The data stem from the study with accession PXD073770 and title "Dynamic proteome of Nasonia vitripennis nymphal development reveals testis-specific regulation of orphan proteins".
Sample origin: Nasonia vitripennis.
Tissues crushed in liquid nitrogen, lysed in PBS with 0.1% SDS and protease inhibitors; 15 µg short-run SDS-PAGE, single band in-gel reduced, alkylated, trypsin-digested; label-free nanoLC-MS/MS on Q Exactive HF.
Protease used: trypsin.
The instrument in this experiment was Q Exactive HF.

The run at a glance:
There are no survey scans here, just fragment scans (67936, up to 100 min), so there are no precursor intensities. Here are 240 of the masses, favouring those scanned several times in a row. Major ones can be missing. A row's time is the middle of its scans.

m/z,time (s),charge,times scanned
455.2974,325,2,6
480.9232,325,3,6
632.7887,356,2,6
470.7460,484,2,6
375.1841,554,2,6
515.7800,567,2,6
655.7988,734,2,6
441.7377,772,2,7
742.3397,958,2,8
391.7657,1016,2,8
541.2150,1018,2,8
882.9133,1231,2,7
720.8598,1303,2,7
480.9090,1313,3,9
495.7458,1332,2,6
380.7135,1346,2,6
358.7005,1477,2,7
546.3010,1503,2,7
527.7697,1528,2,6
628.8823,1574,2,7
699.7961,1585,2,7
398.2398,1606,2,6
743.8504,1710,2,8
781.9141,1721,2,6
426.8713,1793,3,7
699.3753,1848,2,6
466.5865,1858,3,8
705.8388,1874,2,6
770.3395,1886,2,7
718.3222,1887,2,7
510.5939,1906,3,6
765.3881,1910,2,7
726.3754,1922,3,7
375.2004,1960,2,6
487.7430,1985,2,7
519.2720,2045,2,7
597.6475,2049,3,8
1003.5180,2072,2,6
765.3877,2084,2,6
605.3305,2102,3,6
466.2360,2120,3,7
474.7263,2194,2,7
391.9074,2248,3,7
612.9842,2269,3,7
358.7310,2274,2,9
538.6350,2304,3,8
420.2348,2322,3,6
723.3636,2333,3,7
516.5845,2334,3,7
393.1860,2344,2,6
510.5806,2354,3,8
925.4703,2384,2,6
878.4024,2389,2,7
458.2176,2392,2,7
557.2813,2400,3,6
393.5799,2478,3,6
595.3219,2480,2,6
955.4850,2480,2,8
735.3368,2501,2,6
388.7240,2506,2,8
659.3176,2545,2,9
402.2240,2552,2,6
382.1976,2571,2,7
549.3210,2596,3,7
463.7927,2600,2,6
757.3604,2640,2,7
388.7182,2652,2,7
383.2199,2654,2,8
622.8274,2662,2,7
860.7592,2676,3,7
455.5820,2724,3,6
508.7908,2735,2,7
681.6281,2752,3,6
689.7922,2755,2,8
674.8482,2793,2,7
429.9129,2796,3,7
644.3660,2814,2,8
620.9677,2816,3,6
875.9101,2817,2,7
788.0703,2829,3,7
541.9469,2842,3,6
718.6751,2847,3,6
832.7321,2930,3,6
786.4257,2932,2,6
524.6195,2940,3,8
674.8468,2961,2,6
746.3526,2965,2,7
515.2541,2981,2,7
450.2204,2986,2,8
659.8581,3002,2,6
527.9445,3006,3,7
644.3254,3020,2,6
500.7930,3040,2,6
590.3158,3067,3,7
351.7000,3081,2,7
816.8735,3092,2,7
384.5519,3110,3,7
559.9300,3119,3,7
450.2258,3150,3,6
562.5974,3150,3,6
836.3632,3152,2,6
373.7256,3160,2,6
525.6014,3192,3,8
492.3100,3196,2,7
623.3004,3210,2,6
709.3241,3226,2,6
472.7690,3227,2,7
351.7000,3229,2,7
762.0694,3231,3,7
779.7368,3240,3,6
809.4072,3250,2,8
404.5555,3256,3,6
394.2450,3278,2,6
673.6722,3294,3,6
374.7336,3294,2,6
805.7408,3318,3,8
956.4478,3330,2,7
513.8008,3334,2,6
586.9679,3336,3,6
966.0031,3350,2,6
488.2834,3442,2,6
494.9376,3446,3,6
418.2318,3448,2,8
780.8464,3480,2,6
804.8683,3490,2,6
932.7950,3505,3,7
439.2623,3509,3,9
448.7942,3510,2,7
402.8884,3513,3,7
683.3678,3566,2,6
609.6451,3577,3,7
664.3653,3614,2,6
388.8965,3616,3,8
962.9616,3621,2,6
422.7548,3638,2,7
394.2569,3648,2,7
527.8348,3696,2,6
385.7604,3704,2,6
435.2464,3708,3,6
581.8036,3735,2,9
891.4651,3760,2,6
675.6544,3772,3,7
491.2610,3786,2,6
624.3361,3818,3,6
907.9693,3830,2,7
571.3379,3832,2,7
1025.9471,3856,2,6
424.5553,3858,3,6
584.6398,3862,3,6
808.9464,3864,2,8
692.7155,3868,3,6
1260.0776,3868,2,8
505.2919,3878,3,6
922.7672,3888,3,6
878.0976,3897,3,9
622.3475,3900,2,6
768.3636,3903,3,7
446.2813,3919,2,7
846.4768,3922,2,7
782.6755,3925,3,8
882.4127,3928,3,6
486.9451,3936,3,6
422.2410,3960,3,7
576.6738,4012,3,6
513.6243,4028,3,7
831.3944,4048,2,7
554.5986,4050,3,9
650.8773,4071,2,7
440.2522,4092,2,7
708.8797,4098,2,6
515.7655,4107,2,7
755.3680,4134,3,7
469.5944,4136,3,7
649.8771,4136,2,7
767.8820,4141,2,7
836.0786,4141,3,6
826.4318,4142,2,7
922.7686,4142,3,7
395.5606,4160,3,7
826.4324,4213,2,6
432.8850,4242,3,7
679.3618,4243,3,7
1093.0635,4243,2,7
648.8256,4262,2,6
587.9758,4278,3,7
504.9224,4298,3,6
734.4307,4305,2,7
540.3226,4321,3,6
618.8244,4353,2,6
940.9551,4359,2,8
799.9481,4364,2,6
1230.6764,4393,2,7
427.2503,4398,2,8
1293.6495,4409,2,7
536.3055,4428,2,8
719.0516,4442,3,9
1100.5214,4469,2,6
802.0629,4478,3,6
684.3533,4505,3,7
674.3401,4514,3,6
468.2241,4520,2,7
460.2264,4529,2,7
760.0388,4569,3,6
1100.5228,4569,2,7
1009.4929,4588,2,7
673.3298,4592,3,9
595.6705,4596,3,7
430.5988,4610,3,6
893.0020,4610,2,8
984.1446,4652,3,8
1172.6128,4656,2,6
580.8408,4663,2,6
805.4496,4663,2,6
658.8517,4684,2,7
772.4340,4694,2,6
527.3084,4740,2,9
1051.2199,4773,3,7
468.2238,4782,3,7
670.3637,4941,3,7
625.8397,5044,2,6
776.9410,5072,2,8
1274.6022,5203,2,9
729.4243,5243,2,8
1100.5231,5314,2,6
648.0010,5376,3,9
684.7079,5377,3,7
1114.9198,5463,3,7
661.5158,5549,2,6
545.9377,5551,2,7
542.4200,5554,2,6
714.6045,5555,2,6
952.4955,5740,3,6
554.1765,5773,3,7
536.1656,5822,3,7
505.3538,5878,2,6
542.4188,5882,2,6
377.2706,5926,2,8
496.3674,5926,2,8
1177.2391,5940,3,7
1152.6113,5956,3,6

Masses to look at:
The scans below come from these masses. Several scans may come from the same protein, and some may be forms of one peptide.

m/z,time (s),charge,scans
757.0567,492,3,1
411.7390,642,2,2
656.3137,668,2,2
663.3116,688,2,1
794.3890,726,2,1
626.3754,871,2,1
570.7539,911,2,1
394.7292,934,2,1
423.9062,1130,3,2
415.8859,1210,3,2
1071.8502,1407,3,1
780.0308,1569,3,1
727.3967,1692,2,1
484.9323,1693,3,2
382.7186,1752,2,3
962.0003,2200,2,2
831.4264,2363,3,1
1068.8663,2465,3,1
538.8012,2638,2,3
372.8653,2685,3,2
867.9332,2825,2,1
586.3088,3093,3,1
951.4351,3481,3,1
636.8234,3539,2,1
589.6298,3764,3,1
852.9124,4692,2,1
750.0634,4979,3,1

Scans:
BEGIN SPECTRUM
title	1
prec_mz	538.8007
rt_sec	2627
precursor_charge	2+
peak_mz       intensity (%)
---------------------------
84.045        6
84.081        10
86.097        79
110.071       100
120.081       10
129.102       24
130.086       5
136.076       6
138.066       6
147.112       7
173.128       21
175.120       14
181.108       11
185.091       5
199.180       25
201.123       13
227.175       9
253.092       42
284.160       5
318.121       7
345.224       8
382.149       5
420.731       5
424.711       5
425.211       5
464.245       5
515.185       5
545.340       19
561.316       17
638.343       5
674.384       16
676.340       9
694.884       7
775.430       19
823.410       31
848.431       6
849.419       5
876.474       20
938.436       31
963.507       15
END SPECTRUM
Putative IDs:
1) LSTTESLGLR [99%]
Ion assignments: [(86.097, "imm L/I"), (173.128, "a2"), (876.474, "y8"), (775.430, "y7"), (545.340, "y5"), (674.384, "y6"), (963.507, "y9"), (175.120, "y1"), (201.123, "b2"), (345.224, "y3"), (84.045, "imm E-18"), (284.160, "b3-18")]
Likely co-fragmented peptide: HDFDLIC(cam)R (2+, m/z 538.25): b2 253.092, b4 515.185, y4 561.316, y5 676.340, y6 823.410, y7 938.436

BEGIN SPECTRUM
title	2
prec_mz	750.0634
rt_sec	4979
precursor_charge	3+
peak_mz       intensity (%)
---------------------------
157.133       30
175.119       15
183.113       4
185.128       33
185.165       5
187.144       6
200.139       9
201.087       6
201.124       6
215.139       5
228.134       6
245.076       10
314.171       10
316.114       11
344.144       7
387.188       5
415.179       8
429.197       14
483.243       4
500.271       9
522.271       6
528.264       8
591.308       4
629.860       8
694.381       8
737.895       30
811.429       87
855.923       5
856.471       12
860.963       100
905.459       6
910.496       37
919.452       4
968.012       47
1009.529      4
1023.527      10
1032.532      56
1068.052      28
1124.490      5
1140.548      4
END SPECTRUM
Putative IDs:
1) LAEDVVFSEFVRPIC(cam)LPTR [99%]
Ion assignments: [(860.963, "y14^2+"), (811.429, "y13^2+"), (1032.532, "y17^2+"), (968.012, "y16^2+"), (910.496, "y15^2+"), (185.128, "b2"), (157.133, "a2"), (737.895, "y12^2+"), (1068.052, "y18^2+"), (175.119, "y1"), (429.197, "b4"), (856.471, "y7"), (316.114, "int. AED"), (245.076, "int. ED"), (314.171, "b3"), (1023.527, "y17-18^2+"), (500.271, "a5"), (629.860, "y10^2+"), (415.179, "int. AEDV"), (528.264, "b5"), (694.381, "y11^2+"), (344.144, "int. EDV"), (201.087, "int. AE")]

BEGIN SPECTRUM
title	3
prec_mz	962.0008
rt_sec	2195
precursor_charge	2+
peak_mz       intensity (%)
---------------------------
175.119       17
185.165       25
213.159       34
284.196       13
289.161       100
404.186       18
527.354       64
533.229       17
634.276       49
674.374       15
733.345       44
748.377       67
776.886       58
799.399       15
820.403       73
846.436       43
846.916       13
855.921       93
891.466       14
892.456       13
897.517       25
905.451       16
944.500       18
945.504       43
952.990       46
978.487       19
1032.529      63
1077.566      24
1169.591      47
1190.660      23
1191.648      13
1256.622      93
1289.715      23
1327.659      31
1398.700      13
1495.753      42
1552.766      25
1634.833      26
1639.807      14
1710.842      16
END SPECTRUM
Putative IDs:
1) LVASGPAASHSVIVTEDNR [99%]
Ion assignments: [(289.161, "y2"), (855.921, "y17^2+"), (1256.622, "y11"), (820.403, "y16^2+"), (748.377, "y14^2+"), (1032.529, "y9"), (776.886, "y15^2+"), (634.276, "y5"), (1169.591, "y10"), (952.990, "prec-18^2+"), (733.345, "y6"), (945.504, "y8"), (846.436, "y7"), (1495.753, "y14"), (213.159, "b2"), (1327.659, "y12"), (1634.833, "b17"), (185.165, "a2"), (1552.766, "y15"), (1077.566, "b12"), (1190.660, "b13"), (1289.715, "b14"), (404.186, "y3"), (175.119, "y1"), (533.229, "y4"), (1710.842, "y17"), (905.451, "y18^2+"), (1639.807, "y16"), (891.466, "b10"), (284.196, "b3"), (846.916, "y17-18^2+"), (1398.700, "y13")]

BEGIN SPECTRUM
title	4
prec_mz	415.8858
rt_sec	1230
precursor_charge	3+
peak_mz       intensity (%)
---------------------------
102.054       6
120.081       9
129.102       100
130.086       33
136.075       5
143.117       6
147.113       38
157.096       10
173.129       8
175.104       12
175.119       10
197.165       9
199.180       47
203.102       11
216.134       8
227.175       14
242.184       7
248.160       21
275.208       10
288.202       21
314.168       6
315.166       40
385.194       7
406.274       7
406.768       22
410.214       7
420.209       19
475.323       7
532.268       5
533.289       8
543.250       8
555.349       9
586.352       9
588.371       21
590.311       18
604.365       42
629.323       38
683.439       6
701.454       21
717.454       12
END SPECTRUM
Putative IDs:
1) NDKGQLGLGDTK [99%]
Ion assignments: [(129.102, "y1-18"), (147.113, "y1"), (130.086, "y1-17"), (248.160, "y2"), (420.209, "y4"), (590.311, "y6"), (533.289, "y5"), (543.250, "b5"), (410.214, "prec-17^3+")]

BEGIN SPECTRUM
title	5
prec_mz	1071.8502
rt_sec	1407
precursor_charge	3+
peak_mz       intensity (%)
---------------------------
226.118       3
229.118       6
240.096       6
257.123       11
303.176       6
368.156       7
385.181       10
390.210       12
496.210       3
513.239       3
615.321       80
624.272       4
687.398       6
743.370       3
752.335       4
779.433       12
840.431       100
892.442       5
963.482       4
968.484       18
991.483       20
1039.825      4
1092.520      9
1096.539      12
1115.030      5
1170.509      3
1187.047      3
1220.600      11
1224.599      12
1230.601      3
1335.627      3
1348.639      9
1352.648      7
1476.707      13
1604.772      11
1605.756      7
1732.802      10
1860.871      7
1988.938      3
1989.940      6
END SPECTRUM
Putative IDs:
1) VEITPHSQAEQQQQQQQQQQPQPQSQR as its M+1 isotope [98%]
Ion assignments: [(840.431, "y7"), (615.321, "y5"), (968.484, "y8"), (1476.707, "b13"), (1224.599, "y10"), (390.210, "y3"), (1096.539, "y9"), (257.123, "int. QQ"), (1604.772, "b14"), (1220.600, "b11"), (1732.802, "b15"), (385.181, "int. QQQ"), (1348.639, "b12"), (1092.520, "b10"), (1352.648, "y11"), (1860.871, "b16"), (303.176, "y2"), (229.118, "b2"), (1989.940, "b17 13C"), (892.442, "b8"), (963.482, "b9"), (1187.047, "b20^2+"), (513.239, "int. QQQQ"), (1988.938, "b17"), (743.370, "y6"), (1335.627, "y11-17"), (226.118, "int. QP")]

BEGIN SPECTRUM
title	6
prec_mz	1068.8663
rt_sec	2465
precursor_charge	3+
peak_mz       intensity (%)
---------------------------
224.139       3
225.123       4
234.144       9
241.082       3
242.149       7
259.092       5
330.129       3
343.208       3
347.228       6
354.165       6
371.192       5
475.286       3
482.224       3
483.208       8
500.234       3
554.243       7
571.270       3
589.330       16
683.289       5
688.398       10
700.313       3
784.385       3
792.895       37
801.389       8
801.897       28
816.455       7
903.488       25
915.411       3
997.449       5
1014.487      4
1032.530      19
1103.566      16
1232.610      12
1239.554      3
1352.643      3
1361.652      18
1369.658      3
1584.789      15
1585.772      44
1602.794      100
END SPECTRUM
Putative IDs: unidentified

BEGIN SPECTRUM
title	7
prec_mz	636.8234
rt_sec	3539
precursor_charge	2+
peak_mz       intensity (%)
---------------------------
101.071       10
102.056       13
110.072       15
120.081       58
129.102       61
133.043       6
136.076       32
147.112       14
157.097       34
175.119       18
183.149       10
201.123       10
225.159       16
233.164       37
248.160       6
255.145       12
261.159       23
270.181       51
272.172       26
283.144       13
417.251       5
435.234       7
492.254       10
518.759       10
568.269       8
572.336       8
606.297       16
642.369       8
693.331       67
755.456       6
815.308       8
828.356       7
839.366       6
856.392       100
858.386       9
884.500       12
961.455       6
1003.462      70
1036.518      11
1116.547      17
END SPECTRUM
Putative IDs:
1) GVLFYSNGYPR [99%]
Ion assignments: [(856.392, "y7"), (1003.462, "y8"), (693.331, "y6"), (129.102, "a2"), (120.081, "imm F"), (270.181, "b3"), (233.164, "int. LF-28"), (157.097, "b2"), (136.076, "imm Y"), (272.172, "y2"), (261.159, "int. LF"), (175.119, "y1"), (1116.547, "y9"), (606.297, "y5"), (255.145, "y2-17"), (492.254, "y4"), (435.234, "y3"), (839.366, "y7-17"), (417.251, "b4")]

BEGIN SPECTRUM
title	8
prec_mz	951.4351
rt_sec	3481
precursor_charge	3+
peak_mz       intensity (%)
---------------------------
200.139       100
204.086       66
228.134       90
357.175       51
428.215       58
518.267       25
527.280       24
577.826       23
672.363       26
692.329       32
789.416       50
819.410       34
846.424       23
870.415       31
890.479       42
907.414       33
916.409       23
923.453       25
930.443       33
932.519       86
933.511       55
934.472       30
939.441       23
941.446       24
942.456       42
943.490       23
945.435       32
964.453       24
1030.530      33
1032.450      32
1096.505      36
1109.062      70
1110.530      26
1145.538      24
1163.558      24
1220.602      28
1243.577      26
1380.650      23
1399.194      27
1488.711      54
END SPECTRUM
Putative IDs:
1) DVSDDQKEDIESEDDAKLDVDELTK as its M+1 isotope [45%]
2) something else [55%]
Ion assignments: [(1096.505, "y19^2+"), (819.410, "y7"), (945.435, "prec-17^3+")]

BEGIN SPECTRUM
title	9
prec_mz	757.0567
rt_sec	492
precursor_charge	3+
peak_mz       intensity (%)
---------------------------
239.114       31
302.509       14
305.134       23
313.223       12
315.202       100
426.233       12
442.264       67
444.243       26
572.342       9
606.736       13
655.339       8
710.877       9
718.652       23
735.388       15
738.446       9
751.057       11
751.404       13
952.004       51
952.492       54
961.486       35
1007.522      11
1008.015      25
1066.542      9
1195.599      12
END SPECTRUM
Putative IDs:
1) HTQPQEKPKPHPEPQHTPR [90%]
Ion assignments: [(952.004, "y16^2+"), (961.486, "y8"), (239.114, "b2"), (1008.015, "y17-17^2+ 13C"), (735.388, "y6"), (1195.599, "y10"), (751.057, "prec-18^3+"), (1007.522, "y17-17^2+"), (710.877, "y12^2+")]

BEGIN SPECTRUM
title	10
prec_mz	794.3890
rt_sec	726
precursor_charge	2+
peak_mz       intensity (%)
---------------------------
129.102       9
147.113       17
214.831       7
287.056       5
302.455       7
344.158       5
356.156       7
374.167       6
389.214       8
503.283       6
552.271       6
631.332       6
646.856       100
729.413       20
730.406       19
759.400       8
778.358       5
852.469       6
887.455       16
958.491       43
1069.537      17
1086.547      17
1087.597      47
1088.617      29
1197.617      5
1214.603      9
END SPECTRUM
Putative IDs:
1) SASGAQQAQQQQEVK [99%]
Ion assignments: [(958.491, "y8"), (1086.547, "y9"), (147.113, "y1"), (1069.537, "y9-17"), (887.455, "y7"), (1214.603, "y10"), (129.102, "y1-18"), (759.400, "y6"), (356.156, "b5-18"), (503.283, "y4"), (631.332, "y5"), (374.167, "b5"), (344.158, "int. SGAQ")]

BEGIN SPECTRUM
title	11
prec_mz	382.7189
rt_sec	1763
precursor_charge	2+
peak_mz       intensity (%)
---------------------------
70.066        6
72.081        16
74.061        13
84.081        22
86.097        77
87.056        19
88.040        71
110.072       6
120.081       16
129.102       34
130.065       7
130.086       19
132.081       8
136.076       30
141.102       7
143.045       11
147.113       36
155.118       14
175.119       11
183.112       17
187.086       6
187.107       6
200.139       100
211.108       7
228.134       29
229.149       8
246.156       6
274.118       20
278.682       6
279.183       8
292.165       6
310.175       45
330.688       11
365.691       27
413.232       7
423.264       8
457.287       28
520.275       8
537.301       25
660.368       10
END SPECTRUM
Putative IDs: not identified

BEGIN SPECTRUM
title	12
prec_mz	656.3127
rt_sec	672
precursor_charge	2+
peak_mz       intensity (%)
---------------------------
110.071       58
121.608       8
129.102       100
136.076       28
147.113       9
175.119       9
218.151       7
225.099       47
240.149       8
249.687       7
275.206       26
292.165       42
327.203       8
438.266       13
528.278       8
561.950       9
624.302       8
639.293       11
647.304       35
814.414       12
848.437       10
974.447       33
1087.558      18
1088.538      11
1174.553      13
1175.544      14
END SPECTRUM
Putative IDs:
1) HSIC(cam)GTPQQQR [99%]
Ion assignments: [(110.071, "imm H"), (225.099, "b2"), (647.304, "prec-18^2+"), (974.447, "y8"), (1174.553, "y10"), (814.414, "y7"), (175.119, "y1")]

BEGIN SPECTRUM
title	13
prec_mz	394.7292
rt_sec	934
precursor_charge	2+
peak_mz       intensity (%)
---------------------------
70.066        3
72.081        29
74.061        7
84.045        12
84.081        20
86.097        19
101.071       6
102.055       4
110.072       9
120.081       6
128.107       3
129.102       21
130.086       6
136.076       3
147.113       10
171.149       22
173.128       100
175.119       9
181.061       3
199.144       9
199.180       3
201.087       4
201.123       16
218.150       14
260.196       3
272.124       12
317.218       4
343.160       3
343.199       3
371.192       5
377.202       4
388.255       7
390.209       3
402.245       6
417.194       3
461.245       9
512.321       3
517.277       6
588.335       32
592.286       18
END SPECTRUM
Putative IDs:
1) TVAEAVAK [99%]
Ion assignments: [(173.128, "a2"), (588.335, "y6"), (72.081, "imm V"), (129.102, "y1-18"), (84.081, "imm K-17"), (201.123, "b2"), (218.150, "y2"), (84.045, "imm E-18"), (272.124, "int. AEA"), (147.113, "y1"), (74.061, "a1"), (388.255, "y4"), (130.086, "y1-17"), (371.192, "int. VAEA"), (102.055, "imm E"), (201.087, "int. AE"), (317.218, "y3")]

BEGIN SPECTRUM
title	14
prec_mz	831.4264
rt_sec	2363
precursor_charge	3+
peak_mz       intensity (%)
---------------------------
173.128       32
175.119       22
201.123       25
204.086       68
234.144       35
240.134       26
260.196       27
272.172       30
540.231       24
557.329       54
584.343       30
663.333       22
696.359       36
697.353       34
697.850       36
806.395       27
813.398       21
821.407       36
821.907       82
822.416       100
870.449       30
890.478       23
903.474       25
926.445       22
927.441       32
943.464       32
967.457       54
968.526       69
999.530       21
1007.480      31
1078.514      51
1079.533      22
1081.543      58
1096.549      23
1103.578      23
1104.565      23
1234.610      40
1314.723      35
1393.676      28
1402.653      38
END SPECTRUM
Putative IDs:
1) TVEKVPSEPEPTNPDAC(cam)HLQIK as its M+3 isotope [75%]
2) TVEKVPSEPEPTN(deam)PDAC(cam)HLQIK as its M+2 isotope [10%]
3) something else [15%]
The 1 Da shift has two readings: isotope or deamidation.
Ion assignments (first sequence): [(1081.543, "y9"), (557.329, "b5"), (967.457, "y8-17"), (697.850, "y12^2+ 13C"), (697.353, "y12^2+"), (173.128, "a2"), (1007.480, "y18-18^2+"), (870.449, "b8"), (1393.676, "y12"), (260.196, "y2"), (201.123, "b2"), (540.231, "int. PSEPE"), (1096.549, "b10"), (1079.533, "b10-17")]

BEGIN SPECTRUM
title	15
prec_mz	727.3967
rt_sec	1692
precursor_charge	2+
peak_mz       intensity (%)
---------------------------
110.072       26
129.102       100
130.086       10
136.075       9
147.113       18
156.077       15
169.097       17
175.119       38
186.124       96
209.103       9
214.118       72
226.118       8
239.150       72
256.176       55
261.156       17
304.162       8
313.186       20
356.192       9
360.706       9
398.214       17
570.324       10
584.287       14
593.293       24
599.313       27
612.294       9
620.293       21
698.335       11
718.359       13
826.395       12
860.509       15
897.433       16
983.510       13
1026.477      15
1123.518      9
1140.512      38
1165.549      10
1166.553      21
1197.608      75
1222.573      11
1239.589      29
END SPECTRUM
Putative IDs:
1) VRPPPVVDETSTR as its M+1 isotope [60%]
2) something else [40%]
Ion assignments: [(1197.608, "y11"), (239.150, "b2-17"), (256.176, "b2"), (175.119, "y1"), (599.313, "y11^2+"), (593.293, "y5"), (860.509, "b8")]

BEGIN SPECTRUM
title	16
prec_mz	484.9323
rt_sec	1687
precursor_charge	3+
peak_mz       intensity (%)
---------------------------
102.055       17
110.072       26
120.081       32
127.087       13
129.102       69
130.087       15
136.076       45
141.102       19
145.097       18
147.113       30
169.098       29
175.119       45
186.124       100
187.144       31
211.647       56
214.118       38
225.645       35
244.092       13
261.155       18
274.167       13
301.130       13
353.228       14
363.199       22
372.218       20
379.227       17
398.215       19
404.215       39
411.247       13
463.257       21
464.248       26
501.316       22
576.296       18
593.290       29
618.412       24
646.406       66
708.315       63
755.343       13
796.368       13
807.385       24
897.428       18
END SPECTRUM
Putative IDs:
1) VRPPPVVDETSTR [99%]
Ion assignments: [(646.406, "b6"), (708.315, "y6"), (175.119, "y1"), (225.645, "b4^2+"), (593.290, "y5"), (464.248, "y4"), (618.412, "a6"), (807.385, "y7"), (363.199, "y3"), (102.055, "imm E"), (353.228, "b3")]

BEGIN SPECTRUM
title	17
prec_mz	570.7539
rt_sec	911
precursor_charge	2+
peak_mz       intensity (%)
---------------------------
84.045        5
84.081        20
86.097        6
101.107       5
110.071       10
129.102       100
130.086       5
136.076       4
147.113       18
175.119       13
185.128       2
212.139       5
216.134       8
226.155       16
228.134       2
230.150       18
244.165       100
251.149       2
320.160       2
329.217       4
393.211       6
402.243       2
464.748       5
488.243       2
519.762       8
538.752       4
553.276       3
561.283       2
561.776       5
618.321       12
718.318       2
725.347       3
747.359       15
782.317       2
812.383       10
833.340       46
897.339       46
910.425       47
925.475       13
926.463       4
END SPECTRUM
Putative IDs:
1) TM(ox)DRFDDPK [60%]
2) something else [40%]
Ion assignments: [(129.102, "y1-18"), (244.165, "y2"), (833.340, "b7-64"), (897.339, "b7"), (84.081, "imm K-17"), (147.113, "y1"), (226.155, "y2-18"), (130.086, "y1-17"), (101.107, "imm K"), (538.752, "prec-64^2+"), (718.318, "b6-64"), (782.317, "b6")]
Likely co-fragmented peptide: TKYESEGVAR (2+, m/z 570.29): y1 175.119, b2 230.150, b3 393.211, y4 402.243, y6 618.321, y7 747.359, y8 910.425

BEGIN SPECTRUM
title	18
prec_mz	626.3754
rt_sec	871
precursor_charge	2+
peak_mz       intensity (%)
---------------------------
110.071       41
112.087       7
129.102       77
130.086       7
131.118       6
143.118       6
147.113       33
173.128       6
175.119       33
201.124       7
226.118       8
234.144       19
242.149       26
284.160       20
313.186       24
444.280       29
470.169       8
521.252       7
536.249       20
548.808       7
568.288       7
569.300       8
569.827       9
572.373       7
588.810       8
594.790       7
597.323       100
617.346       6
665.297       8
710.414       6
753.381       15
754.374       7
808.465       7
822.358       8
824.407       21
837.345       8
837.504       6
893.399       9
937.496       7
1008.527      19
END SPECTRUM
Putative IDs:
1) ISTLQHKPISK [98%]
Ion assignments: [(129.102, "y1-18"), (110.071, "imm H"), (147.113, "y1"), (444.280, "y4"), (284.160, "b3-18"), (234.144, "y2"), (569.827, "y10^2+"), (572.373, "y5"), (201.124, "b2"), (808.465, "b7"), (130.086, "y1-17"), (173.128, "a2"), (837.504, "y7")]

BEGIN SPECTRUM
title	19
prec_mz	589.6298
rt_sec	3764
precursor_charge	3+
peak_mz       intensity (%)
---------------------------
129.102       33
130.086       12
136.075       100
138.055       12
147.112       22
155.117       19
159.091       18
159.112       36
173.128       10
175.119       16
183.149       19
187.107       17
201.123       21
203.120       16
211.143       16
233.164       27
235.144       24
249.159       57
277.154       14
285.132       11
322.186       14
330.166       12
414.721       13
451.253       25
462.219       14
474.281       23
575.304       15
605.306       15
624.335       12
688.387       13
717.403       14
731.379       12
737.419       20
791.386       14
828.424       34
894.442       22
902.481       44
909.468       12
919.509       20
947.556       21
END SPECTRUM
Putative IDs:
1) YVNTHTLFWAC(cam)NIK [60%]
2) something else [40%]
Ion assignments: [(136.075, "imm Y"), (129.102, "y1-18"), (235.144, "a2"), (147.112, "y1"), (159.091, "imm W"), (605.306, "y5"), (791.386, "y6"), (130.086, "y1-17")]

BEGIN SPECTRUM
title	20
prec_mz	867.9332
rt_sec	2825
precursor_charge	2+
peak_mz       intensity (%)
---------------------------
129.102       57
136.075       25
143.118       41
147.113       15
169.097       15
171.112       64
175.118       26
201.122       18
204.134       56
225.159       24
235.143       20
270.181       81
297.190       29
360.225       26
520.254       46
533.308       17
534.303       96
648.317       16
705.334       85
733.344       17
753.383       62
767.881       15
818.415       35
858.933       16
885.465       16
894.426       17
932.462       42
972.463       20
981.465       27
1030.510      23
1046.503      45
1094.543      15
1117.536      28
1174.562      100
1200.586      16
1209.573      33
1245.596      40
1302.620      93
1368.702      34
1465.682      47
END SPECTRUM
Putative IDs:
1) GIVYGAGANNLGQC(cam)GVGK [99%]
Ion assignments: [(1174.562, "y12"), (1302.620, "y14"), (705.334, "y7"), (270.181, "b3"), (171.112, "b2"), (129.102, "y1-18"), (204.134, "y2"), (1465.682, "y15"), (520.254, "y5"), (1046.503, "y10"), (932.462, "y9"), (143.118, "a2"), (1245.596, "y13"), (818.415, "y8"), (1117.536, "y11"), (360.225, "y4"), (136.075, "imm Y"), (733.344, "y15^2+"), (858.933, "prec-18^2+"), (648.317, "y6"), (147.113, "y1")]

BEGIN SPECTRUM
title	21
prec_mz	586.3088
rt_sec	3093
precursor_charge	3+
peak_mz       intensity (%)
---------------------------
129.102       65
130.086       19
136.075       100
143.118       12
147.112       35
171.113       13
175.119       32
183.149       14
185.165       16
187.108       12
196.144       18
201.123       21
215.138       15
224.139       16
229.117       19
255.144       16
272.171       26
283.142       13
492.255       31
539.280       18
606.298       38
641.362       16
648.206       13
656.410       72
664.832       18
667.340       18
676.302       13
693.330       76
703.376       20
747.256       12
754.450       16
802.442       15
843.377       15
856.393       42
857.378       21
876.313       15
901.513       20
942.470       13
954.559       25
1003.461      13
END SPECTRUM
Against scan 7, the neutral mass is about 484.27 Da heavier. The peaks in common include that scan's y1, y2, y4, y5, y6, y7 and y8. Moved by the same mass: scan 7's b2 to 641.362 (b6 here), b3 to 754.450 (b7 here), b4 to 901.513 (b8 here).
Putative IDs:
1) IQDKGVLFYSNGYPR [90%]
Ion assignments: [(136.075, "imm Y"), (693.330, "y6"), (856.393, "y7"), (606.298, "y5"), (175.119, "y1"), (492.255, "y4"), (272.171, "y2"), (901.513, "b8"), (255.144, "y2-17"), (754.450, "b7"), (224.139, "b2-18"), (641.362, "b6"), (676.302, "y6-17"), (1003.461, "y8")]

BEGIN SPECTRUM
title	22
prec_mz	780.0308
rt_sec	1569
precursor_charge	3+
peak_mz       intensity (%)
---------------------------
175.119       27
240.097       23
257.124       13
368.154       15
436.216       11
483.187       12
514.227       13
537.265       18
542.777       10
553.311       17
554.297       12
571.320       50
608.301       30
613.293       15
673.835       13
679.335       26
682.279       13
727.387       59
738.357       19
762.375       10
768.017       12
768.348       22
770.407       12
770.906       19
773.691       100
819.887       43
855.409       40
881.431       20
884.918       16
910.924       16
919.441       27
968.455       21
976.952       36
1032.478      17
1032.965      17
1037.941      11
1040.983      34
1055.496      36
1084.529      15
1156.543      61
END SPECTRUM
Putative IDs:
1) QQQDQAYEESLRADQEKDR as its M+1 isotope [90%]
Ion assignments: [(773.691, "prec-18^3+"), (819.887, "y13^2+"), (855.409, "y14^2+"), (976.952, "y16^2+"), (1040.983, "y17^2+"), (919.441, "y15^2+"), (175.119, "y1"), (240.097, "b2-17"), (738.357, "y12^2+"), (1032.478, "y17-17^2+"), (910.924, "y15-17^2+"), (368.154, "b3-17"), (682.279, "b6-17"), (257.124, "b2"), (673.835, "y11^2+"), (483.187, "b4-17")]

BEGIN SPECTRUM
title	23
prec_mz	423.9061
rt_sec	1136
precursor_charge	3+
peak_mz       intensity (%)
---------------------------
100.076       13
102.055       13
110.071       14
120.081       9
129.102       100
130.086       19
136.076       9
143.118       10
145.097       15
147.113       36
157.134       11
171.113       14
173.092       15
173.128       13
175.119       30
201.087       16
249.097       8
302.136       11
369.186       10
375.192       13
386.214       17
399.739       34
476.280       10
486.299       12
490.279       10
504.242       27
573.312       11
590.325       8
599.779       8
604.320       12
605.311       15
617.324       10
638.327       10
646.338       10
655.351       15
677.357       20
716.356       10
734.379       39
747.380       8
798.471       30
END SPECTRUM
Putative IDs: unidentified

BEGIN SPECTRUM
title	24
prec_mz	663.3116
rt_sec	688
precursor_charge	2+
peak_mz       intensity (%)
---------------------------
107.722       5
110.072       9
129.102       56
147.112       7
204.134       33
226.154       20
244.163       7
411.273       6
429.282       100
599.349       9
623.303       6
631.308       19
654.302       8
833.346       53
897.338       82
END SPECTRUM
Putative IDs:
1) TM(ox)DRFDDPKGK [90%]
Ion assignments: [(429.282, "y4"), (897.338, "b7"), (129.102, "y1-18"), (833.346, "b7-64"), (204.134, "y2"), (226.154, "int. PK"), (631.308, "prec-64^2+"), (654.302, "prec-18^2+"), (147.112, "y1"), (411.273, "y4-18")]

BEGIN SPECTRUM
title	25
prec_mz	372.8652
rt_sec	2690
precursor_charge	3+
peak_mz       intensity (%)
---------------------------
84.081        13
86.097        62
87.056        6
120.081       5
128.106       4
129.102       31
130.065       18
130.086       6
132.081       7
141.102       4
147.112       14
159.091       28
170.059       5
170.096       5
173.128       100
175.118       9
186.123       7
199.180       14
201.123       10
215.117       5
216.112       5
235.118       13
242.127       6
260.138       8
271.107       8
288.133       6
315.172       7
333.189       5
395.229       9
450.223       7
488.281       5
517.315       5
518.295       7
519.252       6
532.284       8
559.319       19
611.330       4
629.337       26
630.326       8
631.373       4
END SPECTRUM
Putative IDs:
1) SLWTPHTFK [99%]
Ion assignments: [(173.128, "a2"), (86.097, "imm L/I"), (129.102, "y1-18"), (159.091, "imm W"), (629.337, "y5"), (147.112, "y1"), (235.118, "int. PH"), (84.081, "imm K-17"), (201.123, "b2"), (395.229, "y3"), (260.138, "int. WT-28"), (532.284, "y4"), (450.223, "y7-17^2+"), (315.172, "y5^2+"), (130.086, "y1-17"), (288.133, "int. WT"), (120.081, "imm F"), (611.330, "y5-18")]

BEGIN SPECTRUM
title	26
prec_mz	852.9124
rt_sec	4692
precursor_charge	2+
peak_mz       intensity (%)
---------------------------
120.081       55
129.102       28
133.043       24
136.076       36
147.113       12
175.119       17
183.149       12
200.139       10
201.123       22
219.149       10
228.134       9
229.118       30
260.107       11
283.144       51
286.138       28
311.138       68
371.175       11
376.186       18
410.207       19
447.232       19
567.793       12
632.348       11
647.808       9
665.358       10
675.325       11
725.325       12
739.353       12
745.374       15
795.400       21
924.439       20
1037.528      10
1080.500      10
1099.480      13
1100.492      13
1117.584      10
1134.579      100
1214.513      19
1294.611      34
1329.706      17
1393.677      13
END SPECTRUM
Putative IDs:
1) YFVC(cam)PIEYSEALGR as its M+1 isotope [99%]
Ion assignments: [(1134.579, "y10"), (311.138, "b2"), (120.081, "imm F"), (283.144, "a2"), (136.076, "imm Y"), (1294.611, "y11"), (133.043, "imm C(cam)"), (795.400, "y7"), (924.439, "y8"), (410.207, "b3"), (175.119, "y1"), (1393.677, "y12"), (567.793, "y10^2+"), (260.107, "int. VC(cam)"), (371.175, "int. C(cam)PI"), (1037.528, "y9"), (647.808, "y11^2+")]

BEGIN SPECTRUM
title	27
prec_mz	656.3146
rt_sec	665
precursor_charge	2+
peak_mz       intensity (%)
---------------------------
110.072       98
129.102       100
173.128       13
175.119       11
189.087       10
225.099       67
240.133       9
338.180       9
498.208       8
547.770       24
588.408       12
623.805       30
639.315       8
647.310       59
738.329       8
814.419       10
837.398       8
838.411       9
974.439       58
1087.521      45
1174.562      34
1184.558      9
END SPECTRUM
Same precursor as scan 12 and at about the same time. Recurring here: scan 12's b2, y1, y7, y8 and y10.
Putative IDs:
1) HSIC(cam)GTPQQQR [99%]
Ion assignments: [(110.072, "imm H"), (225.099, "b2"), (647.310, "prec-18^2+"), (974.439, "y8"), (1087.521, "y9"), (1174.562, "y10"), (175.119, "y1"), (814.419, "y7"), (338.180, "b3"), (639.315, "y5-17"), (498.208, "b4")]

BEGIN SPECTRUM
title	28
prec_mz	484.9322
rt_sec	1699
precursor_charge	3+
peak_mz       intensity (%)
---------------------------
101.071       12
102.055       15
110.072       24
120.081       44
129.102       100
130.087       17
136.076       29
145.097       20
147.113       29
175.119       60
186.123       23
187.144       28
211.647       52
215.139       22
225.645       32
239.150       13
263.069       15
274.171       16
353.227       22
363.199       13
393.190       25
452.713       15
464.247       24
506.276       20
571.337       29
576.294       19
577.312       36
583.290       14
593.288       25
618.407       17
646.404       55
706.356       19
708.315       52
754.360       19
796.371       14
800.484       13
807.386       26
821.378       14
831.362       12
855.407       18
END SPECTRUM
Same precursor as scan 16 and at about the same time. Shared peaks include scan 16's b4^2+, b6, y1, y3, y4, y5, y6 and y7.
Putative IDs:
1) VRPPPVVDETSTR [99%]
Ion assignments: [(175.119, "y1"), (646.404, "b6"), (708.315, "y6"), (120.081, "b2-17^2+"), (225.645, "b4^2+"), (807.386, "y7"), (593.288, "y5"), (464.247, "y4"), (353.227, "b3"), (618.407, "a6"), (274.171, "b5^2+"), (102.055, "imm E"), (363.199, "y3"), (239.150, "b2-17")]
Likely co-fragmented peptide: M(ox)DEALSMR (2+, m/z 484.71): b2 263.069, y3 393.190, y4 506.276, y5 577.312, y6 706.356, y7 821.378

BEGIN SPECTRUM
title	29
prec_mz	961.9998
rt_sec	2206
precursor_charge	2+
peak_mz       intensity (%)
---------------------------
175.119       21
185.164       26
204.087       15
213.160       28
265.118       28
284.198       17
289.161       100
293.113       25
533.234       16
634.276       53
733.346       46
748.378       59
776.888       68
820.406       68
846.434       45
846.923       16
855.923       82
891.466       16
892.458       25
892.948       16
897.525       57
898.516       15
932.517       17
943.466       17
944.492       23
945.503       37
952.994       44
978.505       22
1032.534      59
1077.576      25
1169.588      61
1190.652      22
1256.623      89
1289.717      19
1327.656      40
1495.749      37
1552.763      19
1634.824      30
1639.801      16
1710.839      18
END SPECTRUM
Same precursor as scan 3 and at about the same time. Recurring here: that scan's y14, y14^2+, y15, y15^2+, y16, y16^2+, y17 and y17^2+.
Putative IDs:
1) LVASGPAASHSVIVTEDNR [99%]
Ion assignments: [(289.161, "y2"), (1256.623, "y11"), (855.923, "y17^2+"), (820.406, "y16^2+"), (776.888, "y15^2+"), (1169.588, "y10"), (1032.534, "y9"), (748.378, "y14^2+"), (634.276, "y5"), (733.346, "y6"), (846.434, "y7"), (952.994, "prec-18^2+"), (1327.656, "y12"), (1495.749, "y14"), (945.503, "y8"), (1634.824, "b17"), (213.160, "b2"), (185.164, "a2"), (1077.576, "b12"), (978.505, "b11"), (1190.652, "b13"), (175.119, "y1"), (1289.717, "b14"), (1552.763, "y15"), (1710.839, "y17"), (284.198, "b3"), (533.234, "y4"), (891.466, "b10"), (1639.801, "y16"), (846.923, "y17-18^2+")]

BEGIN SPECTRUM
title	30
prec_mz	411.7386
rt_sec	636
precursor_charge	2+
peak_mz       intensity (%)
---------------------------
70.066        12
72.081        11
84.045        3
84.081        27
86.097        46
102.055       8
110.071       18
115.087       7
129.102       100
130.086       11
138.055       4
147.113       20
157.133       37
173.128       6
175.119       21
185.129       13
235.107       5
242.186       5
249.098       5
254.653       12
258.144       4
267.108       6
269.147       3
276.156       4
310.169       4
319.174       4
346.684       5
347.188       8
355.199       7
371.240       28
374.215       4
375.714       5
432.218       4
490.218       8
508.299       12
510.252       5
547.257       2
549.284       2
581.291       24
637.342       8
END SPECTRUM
Putative IDs:
1) KLAFSEK [75%]
2) AIEHPVR as its M+1 isotope [15%]
The evidence is split between these peptides.
Ion assignments (first sequence): [(129.102, "y1-18"), (86.097, "imm L/I"), (84.081, "imm K-17"), (581.291, "y5"), (147.113, "y1"), (130.086, "y1-17"), (102.055, "imm E"), (510.252, "y4"), (242.186, "b2"), (276.156, "y2"), (258.144, "y2-18"), (84.045, "imm E-18")]

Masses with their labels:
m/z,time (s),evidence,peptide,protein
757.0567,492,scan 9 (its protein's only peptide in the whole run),HTQPQEKPKPHPEPQHTPR,BAG domain-containing protein (A0A7M7LNK2) (rests on one peptide)
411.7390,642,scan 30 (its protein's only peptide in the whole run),KLAFSEK (uncertain),"Endonuclease-reverse transcriptase (A0A7M7Q0W2), if the peptide is right (rests on one peptide)"
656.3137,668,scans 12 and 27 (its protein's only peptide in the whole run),HSIC(cam)GTPQQQR,Galectin domain-containing protein (A0A7M7Q4A7) (rests on one peptide)
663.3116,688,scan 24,TM(ox)DRFDDPKGK,V-type proton ATPase subunit S1 (A0A7M7T987)
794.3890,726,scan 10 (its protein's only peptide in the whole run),SASGAQQAQQQQEVK,Transformation/transcription domain-associated protein (A0A7M7PZN4) (rests on one peptide)
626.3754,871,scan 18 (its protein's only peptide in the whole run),ISTLQHKPISK,3'-5' exonuclease domain-containing protein (A0A7M7PWV3) (rests on one peptide)
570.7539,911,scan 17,TM(ox)DRFDDPK (uncertain),"V-type proton ATPase subunit S1 (A0A7M7T987), if the peptide is right"
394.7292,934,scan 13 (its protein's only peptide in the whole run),TVAEAVAK,Phosphatidate cytidylyltransferase (A0A7M7G2P6) (rests on one peptide)
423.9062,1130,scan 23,unknown,-
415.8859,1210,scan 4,NDKGQLGLGDTK,Protein RCC2 homolog (A0A7M7QRQ6)
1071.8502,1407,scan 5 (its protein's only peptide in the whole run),VEITPHSQAEQQQQQQQQQQPQPQSQR as its M+1 isotope,BAG domain-containing protein (A0A7M7LNK2) (rests on one peptide)
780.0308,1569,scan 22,QQQDQAYEESLRADQEKDR as its M+1 isotope,UBX domain-containing protein (A0A7M7LMJ2)
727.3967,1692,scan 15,VRPPPVVDETSTR as its M+1 isotope (uncertain),"UBX domain-containing protein (A0A7M7LMJ2), if the peptide is right"
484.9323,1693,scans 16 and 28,VRPPPVVDETSTR,UBX domain-containing protein (A0A7M7LMJ2)
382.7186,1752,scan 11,unknown,-
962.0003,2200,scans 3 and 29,LVASGPAASHSVIVTEDNR,Protein RCC2 homolog (A0A7M7QRQ6)
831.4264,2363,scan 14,TVEKVPSEPEPTNPDAC(cam)HLQIK as its M+3 isotope (uncertain),UBX domain-containing protein (A0A7M7LMJ2)
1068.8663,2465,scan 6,unknown,-
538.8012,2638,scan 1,LSTTESLGLR,V-type proton ATPase subunit S1 (A0A7M7T987)
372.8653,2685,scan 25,SLWTPHTFK,Protein RCC2 homolog (A0A7M7QRQ6)
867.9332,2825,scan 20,GIVYGAGANNLGQC(cam)GVGK,Protein RCC2 homolog (A0A7M7QRQ6)
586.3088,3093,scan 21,IQDKGVLFYSNGYPR,V-type proton ATPase subunit S1 (A0A7M7T987)
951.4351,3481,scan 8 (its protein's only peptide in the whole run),DVSDDQKEDIESEDDAKLDVDELTK as its M+1 isotope (only a guess),"Phosphatidate cytidylyltransferase (A0A7M7G2P6), if the peptide is right (rests on one peptide)"
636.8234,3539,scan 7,GVLFYSNGYPR,V-type proton ATPase subunit S1 (A0A7M7T987)
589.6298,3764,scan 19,YVNTHTLFWAC(cam)NIK (uncertain),"UBX domain-containing protein (A0A7M7LMJ2), if the peptide is right"
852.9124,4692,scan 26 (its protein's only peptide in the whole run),YFVC(cam)PIEYSEALGR as its M+1 isotope,Phosphatidate cytidylyltransferase (A0A7M7G2P6) (rests on one peptide)
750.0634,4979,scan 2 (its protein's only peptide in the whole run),LAEDVVFSEFVRPIC(cam)LPTR,Peptidase S1 domain-containing protein (A0A7M7H1I9) (rests on one peptide)

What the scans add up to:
- Scans 1, 7, 21 and 24: 4 peptides of V-type proton ATPase subunit S1 (A0A7M7T987). These scans cover residues 180-204 and 365-375 of its 383 residues. Scan 17 may belong here too.
- Scans 3, 4, 20, 25 and 29: 4 peptides of Protein RCC2 homolog (100119107, A0A7M7QRQ6). These scans cover residues 103-111, 120-138, 145-156 and 189-206 of its 486 residues.
- Scans 5 and 9: 2 peptides of BAG domain-containing protein (100123805, A0A7M7LNK2). These scans cover residues 235-261 and 360-378 of its 751 residues.
- Scans 13 and 26: 2 peptides of Phosphatidate cytidylyltransferase (A0A7M7G2P6). These scans cover residues 8-15 and 284-297 of its 443 residues. Scan 8 may belong here too.
- Scans 14, 16, 22 and 28: 3 peptides of UBX domain-containing protein (100122905, A0A7M7LMJ2). These scans cover residues 67-79, 286-304 and 341-362 of its 433 residues. Scans 15 and 19 may belong here too.